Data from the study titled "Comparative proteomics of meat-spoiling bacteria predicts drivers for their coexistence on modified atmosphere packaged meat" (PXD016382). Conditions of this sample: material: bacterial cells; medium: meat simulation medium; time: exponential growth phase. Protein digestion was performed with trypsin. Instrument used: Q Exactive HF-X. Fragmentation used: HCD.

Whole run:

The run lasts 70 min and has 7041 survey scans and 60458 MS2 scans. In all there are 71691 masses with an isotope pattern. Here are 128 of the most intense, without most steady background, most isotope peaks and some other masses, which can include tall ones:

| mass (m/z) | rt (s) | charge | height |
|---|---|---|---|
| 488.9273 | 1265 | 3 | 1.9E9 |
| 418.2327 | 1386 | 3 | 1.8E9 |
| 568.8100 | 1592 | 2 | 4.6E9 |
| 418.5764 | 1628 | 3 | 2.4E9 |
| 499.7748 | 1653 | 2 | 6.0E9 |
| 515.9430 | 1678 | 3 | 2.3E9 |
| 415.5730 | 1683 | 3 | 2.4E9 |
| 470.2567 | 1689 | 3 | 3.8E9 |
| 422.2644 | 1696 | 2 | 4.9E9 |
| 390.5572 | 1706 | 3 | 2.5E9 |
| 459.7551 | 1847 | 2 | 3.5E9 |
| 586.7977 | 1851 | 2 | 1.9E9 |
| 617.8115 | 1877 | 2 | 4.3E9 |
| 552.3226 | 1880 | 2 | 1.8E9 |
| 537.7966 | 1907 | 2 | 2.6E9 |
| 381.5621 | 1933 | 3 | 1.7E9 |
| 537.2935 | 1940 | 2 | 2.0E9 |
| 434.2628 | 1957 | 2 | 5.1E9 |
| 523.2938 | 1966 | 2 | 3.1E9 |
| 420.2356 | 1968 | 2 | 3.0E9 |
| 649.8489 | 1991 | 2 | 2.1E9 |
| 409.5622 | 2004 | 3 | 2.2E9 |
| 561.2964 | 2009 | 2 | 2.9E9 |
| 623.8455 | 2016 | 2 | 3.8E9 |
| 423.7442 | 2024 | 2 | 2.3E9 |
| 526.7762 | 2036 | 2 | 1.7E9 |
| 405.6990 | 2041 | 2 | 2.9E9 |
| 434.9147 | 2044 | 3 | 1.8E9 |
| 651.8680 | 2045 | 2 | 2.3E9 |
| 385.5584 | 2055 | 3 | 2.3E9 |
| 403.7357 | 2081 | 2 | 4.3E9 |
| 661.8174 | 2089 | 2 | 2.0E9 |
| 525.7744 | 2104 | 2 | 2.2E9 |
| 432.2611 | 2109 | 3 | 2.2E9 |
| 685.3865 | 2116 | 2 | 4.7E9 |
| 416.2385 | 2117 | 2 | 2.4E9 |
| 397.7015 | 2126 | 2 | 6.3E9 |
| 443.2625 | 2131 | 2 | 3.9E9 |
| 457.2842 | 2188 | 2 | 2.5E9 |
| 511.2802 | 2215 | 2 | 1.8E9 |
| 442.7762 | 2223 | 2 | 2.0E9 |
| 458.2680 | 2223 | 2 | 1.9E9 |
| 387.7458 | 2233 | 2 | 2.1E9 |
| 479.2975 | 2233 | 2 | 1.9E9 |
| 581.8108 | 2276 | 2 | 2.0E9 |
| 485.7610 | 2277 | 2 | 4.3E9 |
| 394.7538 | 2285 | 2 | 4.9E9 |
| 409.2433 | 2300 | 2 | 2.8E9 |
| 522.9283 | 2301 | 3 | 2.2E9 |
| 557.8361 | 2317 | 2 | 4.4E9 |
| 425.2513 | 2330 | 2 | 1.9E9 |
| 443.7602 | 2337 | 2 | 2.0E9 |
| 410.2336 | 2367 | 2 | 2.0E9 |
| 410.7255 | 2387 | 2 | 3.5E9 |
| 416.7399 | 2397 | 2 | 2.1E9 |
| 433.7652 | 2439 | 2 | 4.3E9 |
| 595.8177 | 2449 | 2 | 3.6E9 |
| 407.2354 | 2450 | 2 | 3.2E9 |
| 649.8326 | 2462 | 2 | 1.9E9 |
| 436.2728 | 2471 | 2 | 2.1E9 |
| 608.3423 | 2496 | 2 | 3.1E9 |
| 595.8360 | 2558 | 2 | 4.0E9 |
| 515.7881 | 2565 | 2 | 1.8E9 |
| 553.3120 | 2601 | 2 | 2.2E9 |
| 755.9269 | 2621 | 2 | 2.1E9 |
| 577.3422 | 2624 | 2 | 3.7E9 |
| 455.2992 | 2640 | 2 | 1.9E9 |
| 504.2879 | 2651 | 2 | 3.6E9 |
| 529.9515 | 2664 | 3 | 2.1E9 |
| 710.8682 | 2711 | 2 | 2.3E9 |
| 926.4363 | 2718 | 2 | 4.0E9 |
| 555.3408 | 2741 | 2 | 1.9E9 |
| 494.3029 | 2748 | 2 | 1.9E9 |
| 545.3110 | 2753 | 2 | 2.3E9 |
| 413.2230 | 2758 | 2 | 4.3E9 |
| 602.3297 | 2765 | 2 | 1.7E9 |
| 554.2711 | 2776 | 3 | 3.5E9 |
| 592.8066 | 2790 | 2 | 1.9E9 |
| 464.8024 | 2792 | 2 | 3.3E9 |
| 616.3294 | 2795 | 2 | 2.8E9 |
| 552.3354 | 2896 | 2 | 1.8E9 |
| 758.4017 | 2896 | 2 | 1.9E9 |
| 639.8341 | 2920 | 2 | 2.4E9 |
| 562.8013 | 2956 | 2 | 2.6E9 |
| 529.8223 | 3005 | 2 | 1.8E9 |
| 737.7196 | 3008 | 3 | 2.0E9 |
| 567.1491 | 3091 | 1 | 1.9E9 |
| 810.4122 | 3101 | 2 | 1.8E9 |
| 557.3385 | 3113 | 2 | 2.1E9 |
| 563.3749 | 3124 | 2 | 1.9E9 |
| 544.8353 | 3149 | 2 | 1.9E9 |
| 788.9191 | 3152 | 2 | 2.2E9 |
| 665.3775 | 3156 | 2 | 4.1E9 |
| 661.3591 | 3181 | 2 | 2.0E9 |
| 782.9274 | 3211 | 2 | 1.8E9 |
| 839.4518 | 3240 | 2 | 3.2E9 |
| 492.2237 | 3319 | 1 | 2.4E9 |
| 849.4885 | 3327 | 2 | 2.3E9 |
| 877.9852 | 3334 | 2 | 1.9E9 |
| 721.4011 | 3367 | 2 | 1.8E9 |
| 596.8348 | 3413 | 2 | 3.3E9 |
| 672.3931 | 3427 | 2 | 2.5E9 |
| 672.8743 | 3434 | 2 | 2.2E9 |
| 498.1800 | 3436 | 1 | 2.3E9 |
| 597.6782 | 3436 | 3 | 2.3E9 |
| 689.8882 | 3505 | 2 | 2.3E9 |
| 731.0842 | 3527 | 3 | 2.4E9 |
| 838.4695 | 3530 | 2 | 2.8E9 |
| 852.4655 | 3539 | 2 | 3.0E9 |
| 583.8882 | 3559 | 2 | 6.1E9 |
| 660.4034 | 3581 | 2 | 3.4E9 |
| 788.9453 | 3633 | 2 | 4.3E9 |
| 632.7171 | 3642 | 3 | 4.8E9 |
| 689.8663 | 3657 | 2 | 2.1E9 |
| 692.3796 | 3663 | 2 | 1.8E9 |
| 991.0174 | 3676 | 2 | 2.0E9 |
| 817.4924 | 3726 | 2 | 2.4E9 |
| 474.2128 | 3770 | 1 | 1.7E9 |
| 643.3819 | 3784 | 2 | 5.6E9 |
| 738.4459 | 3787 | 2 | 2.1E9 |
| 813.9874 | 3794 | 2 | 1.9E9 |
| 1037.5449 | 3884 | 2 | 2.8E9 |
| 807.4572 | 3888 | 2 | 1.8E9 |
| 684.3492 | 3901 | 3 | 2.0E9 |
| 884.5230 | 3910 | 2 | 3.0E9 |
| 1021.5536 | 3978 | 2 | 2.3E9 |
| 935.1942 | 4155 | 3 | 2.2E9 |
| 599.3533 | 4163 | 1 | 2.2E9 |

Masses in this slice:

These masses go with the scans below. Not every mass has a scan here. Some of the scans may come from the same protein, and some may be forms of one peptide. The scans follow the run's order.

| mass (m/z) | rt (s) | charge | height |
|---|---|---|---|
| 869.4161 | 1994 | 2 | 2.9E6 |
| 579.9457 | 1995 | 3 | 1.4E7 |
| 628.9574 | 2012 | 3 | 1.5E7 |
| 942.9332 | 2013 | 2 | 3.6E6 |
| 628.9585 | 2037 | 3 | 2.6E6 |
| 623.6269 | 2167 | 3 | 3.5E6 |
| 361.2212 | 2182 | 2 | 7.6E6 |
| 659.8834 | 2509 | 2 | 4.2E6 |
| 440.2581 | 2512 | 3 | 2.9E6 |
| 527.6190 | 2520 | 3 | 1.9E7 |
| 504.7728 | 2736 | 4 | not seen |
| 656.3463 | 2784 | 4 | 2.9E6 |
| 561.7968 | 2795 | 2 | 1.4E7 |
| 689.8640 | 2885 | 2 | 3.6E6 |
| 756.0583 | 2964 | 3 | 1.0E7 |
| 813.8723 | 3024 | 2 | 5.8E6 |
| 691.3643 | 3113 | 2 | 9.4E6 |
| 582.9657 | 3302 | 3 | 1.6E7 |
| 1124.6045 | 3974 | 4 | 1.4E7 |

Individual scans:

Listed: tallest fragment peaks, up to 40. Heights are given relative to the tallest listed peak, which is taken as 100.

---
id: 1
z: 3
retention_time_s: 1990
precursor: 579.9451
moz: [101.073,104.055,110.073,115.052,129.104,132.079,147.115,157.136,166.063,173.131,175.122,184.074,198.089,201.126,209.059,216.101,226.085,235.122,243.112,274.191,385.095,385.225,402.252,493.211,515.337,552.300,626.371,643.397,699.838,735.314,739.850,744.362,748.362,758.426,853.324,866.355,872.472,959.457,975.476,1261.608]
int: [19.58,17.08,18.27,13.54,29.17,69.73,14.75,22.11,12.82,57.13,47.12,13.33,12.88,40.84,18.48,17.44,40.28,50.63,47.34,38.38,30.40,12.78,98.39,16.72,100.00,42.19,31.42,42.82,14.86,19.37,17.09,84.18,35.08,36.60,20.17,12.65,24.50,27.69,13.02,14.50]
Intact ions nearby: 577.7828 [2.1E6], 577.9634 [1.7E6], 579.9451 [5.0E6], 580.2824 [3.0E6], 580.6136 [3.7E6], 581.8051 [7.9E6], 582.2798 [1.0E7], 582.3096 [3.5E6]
Peaks accounted for: Q immonium at 101.073; M immonium at 104.055; H immonium at 110.073; y1 at 175.122; b2-NH3 at 226.085; int PH at 235.122; b2 at 243.112; y2 at 274.191; y3-NH3 at 385.225; y3 at 402.252; int PHEE at 493.211; y4 at 515.337; y5-NH3 at 626.371; y5 at 643.397; y11^2+ at 699.838; b6 at 735.314; y12-NH3^2+ at 739.850; y12^2+ at 748.362; y6 at 758.426; b7 at 866.355; y7 at 872.472; y10 at 1261.608
Top candidate: NQPHEEMNDQLQVR
Confidence in the match: 0.99

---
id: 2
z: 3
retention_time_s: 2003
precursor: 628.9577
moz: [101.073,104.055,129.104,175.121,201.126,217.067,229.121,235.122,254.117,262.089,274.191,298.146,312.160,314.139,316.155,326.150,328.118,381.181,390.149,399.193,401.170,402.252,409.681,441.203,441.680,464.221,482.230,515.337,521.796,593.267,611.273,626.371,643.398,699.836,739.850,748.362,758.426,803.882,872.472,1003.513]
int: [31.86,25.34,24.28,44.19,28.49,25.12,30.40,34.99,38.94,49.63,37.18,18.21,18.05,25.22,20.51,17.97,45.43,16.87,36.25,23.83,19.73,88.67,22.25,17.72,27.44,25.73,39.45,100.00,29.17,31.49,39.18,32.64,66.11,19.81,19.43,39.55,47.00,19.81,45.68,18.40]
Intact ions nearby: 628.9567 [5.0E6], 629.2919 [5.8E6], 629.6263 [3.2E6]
Against scan 1, the neutral mass is about 147.04 Da heavier. The peaks in common include that scan's y2, y3, y4, y5, y6, y7, y11^2+ and y12^2+. Moved by the same mass: that scan's b2 to 390.149 (b3 here).
Peaks accounted for: Q immonium at 101.073; M immonium at 104.055; y1 at 175.121; int PH at 235.122; b2 at 262.089; y2 at 274.191; b3-CH4SO at 326.150; b3 at 390.149; y3 at 402.252; b7^2+ at 441.680; y4 at 515.337; y5-NH3 at 626.371; y5 at 643.398; y11^2+ at 699.836; y12-NH3^2+ at 739.850; y12^2+ at 748.362; y6 at 758.426; y13-NH3^2+ at 803.882; y7 at 872.472; y8 at 1003.513
Top candidate: M(ox)NQPHEEMNDQLQVR
Confidence in the match: 0.99

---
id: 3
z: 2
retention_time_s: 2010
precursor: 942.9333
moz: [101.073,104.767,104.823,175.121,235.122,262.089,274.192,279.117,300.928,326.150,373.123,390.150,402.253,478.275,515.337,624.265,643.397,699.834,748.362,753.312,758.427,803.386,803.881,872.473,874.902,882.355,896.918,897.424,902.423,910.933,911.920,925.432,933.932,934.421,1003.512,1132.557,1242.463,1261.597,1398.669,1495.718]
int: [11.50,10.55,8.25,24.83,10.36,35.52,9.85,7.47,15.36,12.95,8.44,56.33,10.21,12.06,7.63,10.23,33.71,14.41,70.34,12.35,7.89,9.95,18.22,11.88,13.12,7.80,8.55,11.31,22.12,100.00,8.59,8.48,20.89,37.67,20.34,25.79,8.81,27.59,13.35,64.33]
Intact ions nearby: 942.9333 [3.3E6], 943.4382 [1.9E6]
The same neutral mass as scan 2, at another charge and at about the same time. The peaks in common include scan 2's y3, y4, y5, y6, y7, y8, y11^2+ and y12^2+.
Peaks accounted for: Q immonium at 101.073; y1 at 175.121; int PH at 235.122; b2 at 262.089; y2 at 274.192; b3-CH4SO at 326.150; b3-NH3 at 373.123; b3 at 390.150; y3 at 402.253; y4 at 515.337; b5 at 624.265; y5 at 643.397; y11^2+ at 699.834; y12^2+ at 748.362; b6 at 753.312; y6 at 758.427; y13-H2O^2+ at 803.386; y13-NH3^2+ at 803.881; y7 at 872.473; b7 at 882.355; precursor-CH4SO^2+ at 910.933; precursor-H2O^2+ at 933.932; precursor-NH3^2+ at 934.421; y8 at 1003.512; y9 at 1132.557; b10 at 1242.463; y10 at 1261.597; y11 at 1398.669; y12 at 1495.718
Top candidate: M(ox)NQPHEEMNDQLQVR
Confidence in the match: 0.99

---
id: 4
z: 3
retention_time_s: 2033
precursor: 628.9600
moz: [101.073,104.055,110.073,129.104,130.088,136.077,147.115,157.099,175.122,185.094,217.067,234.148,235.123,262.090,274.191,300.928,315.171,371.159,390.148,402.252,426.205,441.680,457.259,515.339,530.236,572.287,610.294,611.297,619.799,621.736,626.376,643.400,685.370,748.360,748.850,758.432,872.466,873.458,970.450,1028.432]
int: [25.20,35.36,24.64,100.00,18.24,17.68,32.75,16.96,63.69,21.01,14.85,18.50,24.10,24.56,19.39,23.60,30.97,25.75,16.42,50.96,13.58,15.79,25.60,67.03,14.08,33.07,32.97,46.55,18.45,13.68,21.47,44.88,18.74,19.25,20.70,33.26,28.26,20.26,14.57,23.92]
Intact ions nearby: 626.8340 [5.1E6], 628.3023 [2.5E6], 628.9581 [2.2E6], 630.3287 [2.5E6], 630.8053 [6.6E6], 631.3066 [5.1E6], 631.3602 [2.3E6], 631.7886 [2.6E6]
The same neutral mass as scan 3, at another charge and at about the same time. Recurring here: scan 3's y1, y2, y3, y4, y5, y6, y7 and y12^2+.
Peaks accounted for: Q immonium at 101.073; M immonium at 104.055; H immonium at 110.073; y1 at 175.122; b2 at 262.090; y2 at 274.191; b3 at 390.148; y3 at 402.252; b7^2+ at 441.680; y4 at 515.339; b10^2+ at 621.736; y5-NH3 at 626.376; y5 at 643.400; y12^2+ at 748.360; y6 at 758.432; y7 at 872.466
Top candidate: M(ox)NQPHEEMNDQLQVR
Confidence in the match: 0.99

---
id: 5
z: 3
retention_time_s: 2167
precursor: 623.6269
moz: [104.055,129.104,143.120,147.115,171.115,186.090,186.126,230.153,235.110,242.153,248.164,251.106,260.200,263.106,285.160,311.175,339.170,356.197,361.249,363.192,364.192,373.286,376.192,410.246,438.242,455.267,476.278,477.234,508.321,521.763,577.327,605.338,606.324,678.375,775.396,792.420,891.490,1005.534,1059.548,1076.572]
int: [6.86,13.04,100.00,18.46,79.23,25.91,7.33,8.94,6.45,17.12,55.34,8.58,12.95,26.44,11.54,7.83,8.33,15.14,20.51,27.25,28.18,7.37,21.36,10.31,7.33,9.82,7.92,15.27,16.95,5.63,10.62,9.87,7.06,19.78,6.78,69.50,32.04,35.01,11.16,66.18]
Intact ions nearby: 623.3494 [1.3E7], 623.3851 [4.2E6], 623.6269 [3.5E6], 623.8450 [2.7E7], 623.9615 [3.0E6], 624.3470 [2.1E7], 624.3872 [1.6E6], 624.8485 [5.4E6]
Peaks accounted for: M immonium at 104.055
Top candidate: MNQPHEEMNDQLQVR
Confidence in the match: 0.60

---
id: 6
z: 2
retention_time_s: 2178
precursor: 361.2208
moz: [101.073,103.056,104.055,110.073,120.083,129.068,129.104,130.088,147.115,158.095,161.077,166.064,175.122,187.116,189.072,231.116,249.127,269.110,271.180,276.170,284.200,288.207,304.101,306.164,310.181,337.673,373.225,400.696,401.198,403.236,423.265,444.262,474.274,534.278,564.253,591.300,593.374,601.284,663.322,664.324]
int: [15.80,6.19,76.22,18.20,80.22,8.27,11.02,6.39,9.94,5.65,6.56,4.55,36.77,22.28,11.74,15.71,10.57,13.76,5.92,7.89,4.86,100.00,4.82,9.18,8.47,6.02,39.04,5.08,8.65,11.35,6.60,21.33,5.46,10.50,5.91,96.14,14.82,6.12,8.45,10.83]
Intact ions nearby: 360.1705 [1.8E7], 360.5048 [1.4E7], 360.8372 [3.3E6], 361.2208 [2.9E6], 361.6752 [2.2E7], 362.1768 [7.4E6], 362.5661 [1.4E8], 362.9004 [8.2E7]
Peaks accounted for: a2 at 101.073; b2 at 129.068; y1-H2O at 129.104; y1-NH3 at 130.088; y1 at 147.115; a3 at 158.095; y2 at 310.181; y3 at 423.265; y5 at 593.374
Top candidate: GAGLLYK
Confidence in the match: 0.55

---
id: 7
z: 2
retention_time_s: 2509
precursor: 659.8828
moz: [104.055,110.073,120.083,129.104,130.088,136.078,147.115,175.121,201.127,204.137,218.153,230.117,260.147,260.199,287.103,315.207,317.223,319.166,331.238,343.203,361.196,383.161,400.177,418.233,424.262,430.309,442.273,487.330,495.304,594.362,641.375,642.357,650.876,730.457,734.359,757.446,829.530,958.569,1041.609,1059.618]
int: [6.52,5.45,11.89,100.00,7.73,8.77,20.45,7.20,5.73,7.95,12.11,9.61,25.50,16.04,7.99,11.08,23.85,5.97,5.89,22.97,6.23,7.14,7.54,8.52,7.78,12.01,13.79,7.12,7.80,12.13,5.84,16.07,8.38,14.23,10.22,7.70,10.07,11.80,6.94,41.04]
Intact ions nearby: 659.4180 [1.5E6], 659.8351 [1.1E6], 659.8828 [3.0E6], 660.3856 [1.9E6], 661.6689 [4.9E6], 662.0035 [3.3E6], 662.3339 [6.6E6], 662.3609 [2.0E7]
Peaks accounted for: M immonium at 104.055; y1-H2O at 129.104; y1-NH3 at 130.088; y1 at 147.115; b2 at 260.147; y2 at 260.199; y3 at 331.238; b3 at 361.196; y11^2+ at 594.362; precursor-H2O^2+ at 650.876; y7 at 730.457; y8 at 829.530; y9 at 958.569; y10-H2O at 1041.609; y10 at 1059.618
Top candidate: MKTEVSQLAALK
Confidence in the match: 0.99

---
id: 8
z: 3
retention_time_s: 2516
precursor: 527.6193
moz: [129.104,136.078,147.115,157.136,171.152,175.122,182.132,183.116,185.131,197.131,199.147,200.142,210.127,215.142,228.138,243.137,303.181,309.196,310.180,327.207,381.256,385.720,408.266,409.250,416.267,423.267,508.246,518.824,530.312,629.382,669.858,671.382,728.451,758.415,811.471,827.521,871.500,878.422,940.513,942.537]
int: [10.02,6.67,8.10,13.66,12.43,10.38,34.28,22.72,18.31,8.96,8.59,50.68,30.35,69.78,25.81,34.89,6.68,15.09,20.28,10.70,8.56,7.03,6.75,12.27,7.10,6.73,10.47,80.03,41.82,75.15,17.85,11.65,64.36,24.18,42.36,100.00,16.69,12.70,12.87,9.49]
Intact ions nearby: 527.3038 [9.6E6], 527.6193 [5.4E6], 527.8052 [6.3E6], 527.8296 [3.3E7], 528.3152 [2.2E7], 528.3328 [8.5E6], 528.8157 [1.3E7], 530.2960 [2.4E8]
Peaks accounted for: y1 at 175.122; a2 at 215.142; b2 at 243.137; y10^2+ at 508.246; y13^2+ at 669.858; y9 at 878.422
Top candidate: IEPLLHGGGQEAGFR
Confidence in the match: 0.90
Probably co-isolated: QVVVVNLQR (2+), giving b2 at 228.138; y2 at 303.181; b3 at 327.207; y3 at 416.267; y4 at 530.312; y5 at 629.382; y6 at 728.451; y7 at 827.521

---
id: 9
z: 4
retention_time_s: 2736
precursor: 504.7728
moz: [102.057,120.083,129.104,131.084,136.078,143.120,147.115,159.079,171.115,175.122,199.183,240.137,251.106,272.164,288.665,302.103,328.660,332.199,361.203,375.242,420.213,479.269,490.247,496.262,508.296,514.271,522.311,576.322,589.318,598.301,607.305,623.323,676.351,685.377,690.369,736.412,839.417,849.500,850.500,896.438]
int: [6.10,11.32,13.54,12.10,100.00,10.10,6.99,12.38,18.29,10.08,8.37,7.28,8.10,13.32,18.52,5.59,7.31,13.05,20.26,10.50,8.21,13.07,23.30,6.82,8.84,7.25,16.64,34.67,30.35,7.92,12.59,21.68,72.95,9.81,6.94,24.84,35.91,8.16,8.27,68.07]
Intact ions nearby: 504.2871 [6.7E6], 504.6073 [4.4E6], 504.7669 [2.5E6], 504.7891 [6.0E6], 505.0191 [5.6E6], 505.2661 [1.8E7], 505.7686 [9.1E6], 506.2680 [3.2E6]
Peaks accounted for: a1 at 102.057; F immonium at 120.083; y1-H2O at 129.104; Y immonium at 136.078; y1 at 147.115; y4^2+ at 240.137; y5^2+ at 288.665; int DEG at 302.103; y3 at 332.199; y4 at 479.269; b8^2+ at 514.271; y5 at 576.322; b10-H2O^2+ at 598.301; b10^2+ at 607.305; y6 at 690.369
Top candidate: EKLQHLYDEGINPFGQK
Confidence in the match: 0.90
Probably co-isolated: LGYSVEWR (2+), giving b2 at 171.115; y1 at 175.122; y2 at 361.203; y3 at 490.247; y4 at 589.318; y5 at 676.351; y6 at 839.417; y7 at 896.438

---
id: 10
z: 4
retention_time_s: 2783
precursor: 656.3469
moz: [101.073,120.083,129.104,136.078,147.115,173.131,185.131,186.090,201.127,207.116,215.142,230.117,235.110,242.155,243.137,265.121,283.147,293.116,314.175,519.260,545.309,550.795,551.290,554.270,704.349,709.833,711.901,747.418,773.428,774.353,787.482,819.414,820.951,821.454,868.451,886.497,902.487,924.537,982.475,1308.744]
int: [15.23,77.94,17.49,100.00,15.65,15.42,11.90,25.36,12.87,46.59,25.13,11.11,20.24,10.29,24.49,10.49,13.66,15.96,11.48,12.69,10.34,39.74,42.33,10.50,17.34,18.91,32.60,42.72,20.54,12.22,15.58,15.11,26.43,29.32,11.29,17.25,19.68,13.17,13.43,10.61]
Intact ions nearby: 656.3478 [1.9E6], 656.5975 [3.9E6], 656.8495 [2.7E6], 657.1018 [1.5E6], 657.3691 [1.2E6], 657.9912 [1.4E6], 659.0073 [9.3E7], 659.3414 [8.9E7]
Peaks accounted for: Q immonium at 101.073; F immonium at 120.083; y1-H2O at 129.104; Y immonium at 136.078; y1 at 147.115; int SL-CO at 173.131; int GQ at 186.090; int SL at 201.127; a2 at 207.116; int TQ at 230.117; b2 at 235.110; b5 at 519.260; y14^2+ at 711.901; y15^2+ at 747.418; y8 at 787.482; b8 at 819.414; y16^2+ at 820.951; y16^2+ M+1 at 821.454; y17^2+ at 902.487; y9 at 924.537; b9 at 982.475; y13 at 1308.744
Top candidate: AYGQVATQYFANPSSLHGLGGKVEK
Confidence in the match: 0.90

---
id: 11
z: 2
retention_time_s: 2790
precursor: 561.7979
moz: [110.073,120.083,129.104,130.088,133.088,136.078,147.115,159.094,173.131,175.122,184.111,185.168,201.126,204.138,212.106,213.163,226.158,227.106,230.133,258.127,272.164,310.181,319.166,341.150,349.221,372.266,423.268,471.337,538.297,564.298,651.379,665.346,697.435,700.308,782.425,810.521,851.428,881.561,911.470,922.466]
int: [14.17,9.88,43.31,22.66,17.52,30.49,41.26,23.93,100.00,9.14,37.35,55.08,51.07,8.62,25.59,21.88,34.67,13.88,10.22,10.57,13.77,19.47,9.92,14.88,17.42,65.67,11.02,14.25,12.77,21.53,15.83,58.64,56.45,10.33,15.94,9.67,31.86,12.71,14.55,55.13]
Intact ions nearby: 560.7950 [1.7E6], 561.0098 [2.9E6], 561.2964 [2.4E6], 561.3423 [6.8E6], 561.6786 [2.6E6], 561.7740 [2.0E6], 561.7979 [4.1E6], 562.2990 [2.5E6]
Peaks accounted for: F immonium at 120.083; W immonium at 159.094; a2 at 173.131; y1 at 175.122; b2 at 201.126; b3 at 272.164; y4 at 564.298; y5 at 665.346; y6 at 851.428; y7 at 922.466
Top candidate: SIAWTFQNR
Confidence in the match: 0.99
Probably co-isolated: VLNSTTALALPEVPKK (3+), giving y1 at 147.115; b2 at 213.163; y3 at 372.266; y4 at 471.337; y6 at 697.435; y7 at 810.521; y8 at 881.561

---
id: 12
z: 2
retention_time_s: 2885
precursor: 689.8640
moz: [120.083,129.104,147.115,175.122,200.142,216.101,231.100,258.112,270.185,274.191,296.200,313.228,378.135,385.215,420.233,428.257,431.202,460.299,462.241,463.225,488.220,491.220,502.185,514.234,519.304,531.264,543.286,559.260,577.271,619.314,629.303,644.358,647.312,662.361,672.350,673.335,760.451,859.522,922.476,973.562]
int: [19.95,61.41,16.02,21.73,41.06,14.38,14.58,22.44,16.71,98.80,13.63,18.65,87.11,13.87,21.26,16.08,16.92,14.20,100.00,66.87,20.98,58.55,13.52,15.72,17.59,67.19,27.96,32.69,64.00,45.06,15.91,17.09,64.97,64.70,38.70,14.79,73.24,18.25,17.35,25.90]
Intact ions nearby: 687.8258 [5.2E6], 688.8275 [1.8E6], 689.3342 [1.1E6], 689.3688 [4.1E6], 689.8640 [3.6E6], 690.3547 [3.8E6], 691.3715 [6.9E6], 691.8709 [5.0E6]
Peaks accounted for: y1-H2O at 129.104; y1 at 147.115; y2-H2O at 200.142; b3-H2O at 258.112; y4 at 420.233; b5-NH3 at 502.185; y5 at 519.304; y8 at 760.451; y9 at 859.522; y10 at 973.562
Top candidate: SSTENVAAVVAMAK selected as M+1
Confidence in the match: 0.90

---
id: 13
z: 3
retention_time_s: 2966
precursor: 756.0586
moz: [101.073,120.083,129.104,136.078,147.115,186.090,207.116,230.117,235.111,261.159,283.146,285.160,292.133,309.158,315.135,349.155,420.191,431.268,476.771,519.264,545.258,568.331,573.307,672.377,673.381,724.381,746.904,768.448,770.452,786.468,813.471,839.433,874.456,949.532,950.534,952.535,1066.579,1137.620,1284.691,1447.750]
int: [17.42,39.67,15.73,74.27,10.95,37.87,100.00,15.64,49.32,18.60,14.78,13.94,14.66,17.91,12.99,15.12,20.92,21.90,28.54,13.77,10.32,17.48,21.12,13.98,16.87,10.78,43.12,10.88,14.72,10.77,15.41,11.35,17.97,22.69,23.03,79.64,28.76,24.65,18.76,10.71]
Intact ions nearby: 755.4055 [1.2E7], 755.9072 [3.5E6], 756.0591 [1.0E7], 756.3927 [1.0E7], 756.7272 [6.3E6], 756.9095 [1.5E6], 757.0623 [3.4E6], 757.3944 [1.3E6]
Relative to scan 10, the neutral mass is about 356.20 Da lighter. The peaks in common include scan 10's b2, b5 and y1. Moved by the same mass, divided by the ion's charge: scan 10's y8 to 431.268 (y5 here), y9 to 568.331 (y6 here), y13 to 952.535 (y10 here), y17^2+ to 724.381 (y14^2+ here).
Peaks accounted for: Q immonium at 101.073; F immonium at 120.083; y1-H2O at 129.104; Y immonium at 136.078; y1 at 147.115; int GQ at 186.090; a2 at 207.116; int TQ at 230.117; b2 at 235.111; y3 at 261.159; int ANP at 283.146; int GQV at 285.160; b3 at 292.133; int YGQ at 349.155; b4 at 420.191; y5 at 431.268; y10^2+ at 476.771; b5 at 519.264; y6 at 568.331; y14^2+ at 724.381; y8 at 768.448; y17^2+ at 874.456; y10 at 952.535; y11 at 1066.579; y12 at 1137.620; y13 at 1284.691; y14 at 1447.750
Top candidate: AYGQVATQYFANPSSLHGLGGK
Confidence in the match: 0.99

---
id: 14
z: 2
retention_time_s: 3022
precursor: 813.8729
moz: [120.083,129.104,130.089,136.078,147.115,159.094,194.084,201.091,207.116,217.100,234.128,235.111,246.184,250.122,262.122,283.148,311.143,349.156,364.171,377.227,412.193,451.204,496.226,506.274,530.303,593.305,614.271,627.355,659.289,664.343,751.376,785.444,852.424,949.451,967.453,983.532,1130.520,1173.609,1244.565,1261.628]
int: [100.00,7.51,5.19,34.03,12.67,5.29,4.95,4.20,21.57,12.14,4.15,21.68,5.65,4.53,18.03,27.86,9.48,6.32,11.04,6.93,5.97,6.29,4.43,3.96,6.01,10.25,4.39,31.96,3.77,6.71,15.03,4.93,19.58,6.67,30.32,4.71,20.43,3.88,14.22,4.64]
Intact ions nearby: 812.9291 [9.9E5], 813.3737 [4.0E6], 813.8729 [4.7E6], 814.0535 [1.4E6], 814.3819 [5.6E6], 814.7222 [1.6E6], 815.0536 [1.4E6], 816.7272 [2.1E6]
Peaks accounted for: F immonium at 120.083; y1-H2O at 129.104; y1-NH3 at 130.089; Y immonium at 136.078; y1 at 147.115; a2 at 207.116; b2-H2O at 217.100; int FN-CO at 234.128; b2 at 235.111; y2 at 246.184; int FN at 262.122; int SFN at 349.156; b3-H2O at 364.171; y3 at 377.227; b4 at 496.226; y4 at 506.274; y5 at 593.305; y11-NH3^2+ at 614.271; b5 at 659.289; y6 at 664.343; y7 at 751.376; y8 at 852.424; y9-H2O at 949.451; y9 at 967.453; y10 at 1130.520; y11 at 1244.565
Top candidate: FSFNYDTSASEMVK selected as M+1
Confidence in the match: 0.99

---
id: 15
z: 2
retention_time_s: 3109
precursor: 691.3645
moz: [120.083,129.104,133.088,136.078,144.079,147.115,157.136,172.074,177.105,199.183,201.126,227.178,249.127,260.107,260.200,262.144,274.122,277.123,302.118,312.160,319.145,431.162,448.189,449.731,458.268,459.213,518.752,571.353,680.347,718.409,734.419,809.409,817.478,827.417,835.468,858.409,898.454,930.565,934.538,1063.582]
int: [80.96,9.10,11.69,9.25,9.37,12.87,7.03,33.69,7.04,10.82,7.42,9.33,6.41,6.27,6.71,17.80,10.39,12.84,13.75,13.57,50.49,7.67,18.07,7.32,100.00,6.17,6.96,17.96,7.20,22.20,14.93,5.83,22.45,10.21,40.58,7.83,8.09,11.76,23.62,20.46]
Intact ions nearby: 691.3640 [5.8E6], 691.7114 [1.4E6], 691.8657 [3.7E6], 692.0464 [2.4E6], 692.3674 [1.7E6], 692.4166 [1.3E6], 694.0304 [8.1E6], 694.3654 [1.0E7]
Peaks accounted for: F immonium at 120.083; y1-H2O at 129.104; Y immonium at 136.078; a2 at 144.079; y1 at 147.115; b2 at 172.074; int VT at 201.126; int FE-CO at 249.127; y2 at 262.144; int FE at 277.123; b3-NH3 at 302.118; int PVD at 312.160; b3 at 319.145; b4-NH3 at 431.162; b4 at 448.189; y4 at 458.268; y5 at 571.353; y6 at 734.419; y7 at 835.468; y8 at 934.538; y9 at 1063.582
Top candidate: NGFEVTYLPVDK
Confidence in the match: 0.99

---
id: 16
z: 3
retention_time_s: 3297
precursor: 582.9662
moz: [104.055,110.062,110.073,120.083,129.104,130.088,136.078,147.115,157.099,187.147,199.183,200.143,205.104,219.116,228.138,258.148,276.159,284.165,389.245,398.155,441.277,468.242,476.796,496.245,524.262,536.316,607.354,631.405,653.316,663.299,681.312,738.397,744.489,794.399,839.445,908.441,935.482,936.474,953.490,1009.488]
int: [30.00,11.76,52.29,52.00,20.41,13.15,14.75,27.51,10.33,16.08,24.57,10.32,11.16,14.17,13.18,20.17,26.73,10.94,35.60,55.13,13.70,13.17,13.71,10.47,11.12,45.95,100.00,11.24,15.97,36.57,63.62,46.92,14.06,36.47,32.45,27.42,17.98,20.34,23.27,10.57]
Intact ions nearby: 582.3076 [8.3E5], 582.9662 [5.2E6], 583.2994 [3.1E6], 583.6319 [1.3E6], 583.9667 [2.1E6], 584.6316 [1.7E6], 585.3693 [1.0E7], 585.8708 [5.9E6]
Peaks accounted for: M immonium at 104.055; H immonium at 110.073; F immonium at 120.083; y1-H2O at 129.104; y1-NH3 at 130.088; y1 at 147.115; int LN-CO at 200.143; int AF at 219.116; int LN at 228.138; y2-H2O at 258.148; y2 at 276.159; int PSV at 284.165; y3 at 389.245; b3 at 398.155; y8-H2O^2+ at 468.242; b9-H2O^2+ at 496.245; y4 at 536.316; y5 at 607.354; a6 at 653.316; b6-H2O at 663.299; b6 at 681.312; y6 at 738.397; b7 at 794.399; y7 at 839.445; b8 at 908.441; y8-H2O at 935.482; y8 at 953.490; b9 at 1009.488
Top candidate: MEHPSVLNTMAFLEK
Confidence in the match: 0.99

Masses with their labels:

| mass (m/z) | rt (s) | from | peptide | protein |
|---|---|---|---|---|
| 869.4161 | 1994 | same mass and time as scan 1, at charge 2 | NQPHEEMNDQLQVR | lysS |
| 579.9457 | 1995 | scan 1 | NQPHEEMNDQLQVR | lysS |
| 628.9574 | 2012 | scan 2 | M(ox)NQPHEEMNDQLQVR | lysS |
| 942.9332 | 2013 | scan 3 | M(ox)NQPHEEMNDQLQVR | lysS |
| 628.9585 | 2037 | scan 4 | M(ox)NQPHEEMNDQLQVR | lysS |
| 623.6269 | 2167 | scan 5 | MNQPHEEMNDQLQVR (uncertain) | lysS, if the peptide is right |
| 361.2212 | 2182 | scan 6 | GAGLLYK (uncertain) | Cysteine desulfurase (A0A1D2KXT7), if the peptide is right |
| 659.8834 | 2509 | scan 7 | MKTEVSQLAALK | Cysteine desulfurase (A0A1D2KXT7) |
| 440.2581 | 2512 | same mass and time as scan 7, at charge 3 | MKTEVSQLAALK | Cysteine desulfurase (A0A1D2KXT7) |
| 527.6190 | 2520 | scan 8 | IEPLLHGGGQEAGFR | Cysteine desulfurase (A0A1D2KXT7) |
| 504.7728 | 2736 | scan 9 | EKLQHLYDEGINPFGQK | lysS |
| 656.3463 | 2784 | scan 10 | AYGQVATQYFANPSSLHGLGGKVEK | Cysteine desulfurase (A0A1D2KXT7) |
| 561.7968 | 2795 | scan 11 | SIAWTFQNR | Cysteine desulfurase (A0A1D2KXT7) |
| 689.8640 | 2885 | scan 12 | SSTENVAAVVAMAK selected as M+1 | Cysteine desulfurase (A0A1D2KXT7) |
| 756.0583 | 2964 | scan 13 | AYGQVATQYFANPSSLHGLGGK | Cysteine desulfurase (A0A1D2KXT7) |
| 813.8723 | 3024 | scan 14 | FSFNYDTSASEMVK selected as M+1 | Cysteine desulfurase (A0A1D2KXT7) |
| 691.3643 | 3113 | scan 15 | NGFEVTYLPVDK | Cysteine desulfurase (A0A1D2KXT7) |
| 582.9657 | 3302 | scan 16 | MEHPSVLNTMAFLEK | Cysteine desulfurase (A0A1D2KXT7) |
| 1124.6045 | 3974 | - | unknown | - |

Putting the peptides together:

- Scans 1, 2, 3, 4 and 9: 3 peptides of Lysine--tRNA ligase (lysS, A0A291BXU3). These scans cover residues 10-24 and 26-42 of its 506 residues. Scan 5 may belong here too.
- Scans 7, 8, 10, 11, 12, 13, 14, 15 and 16: 9 peptides of Cysteine desulfurase (CNY62_09260, A0A1D2KXT7). These scans cover residues 19-43, 79-87, 96-122, 219-247, 256-267 and 349-362 of its 379 residues. Scan 6 may belong here too.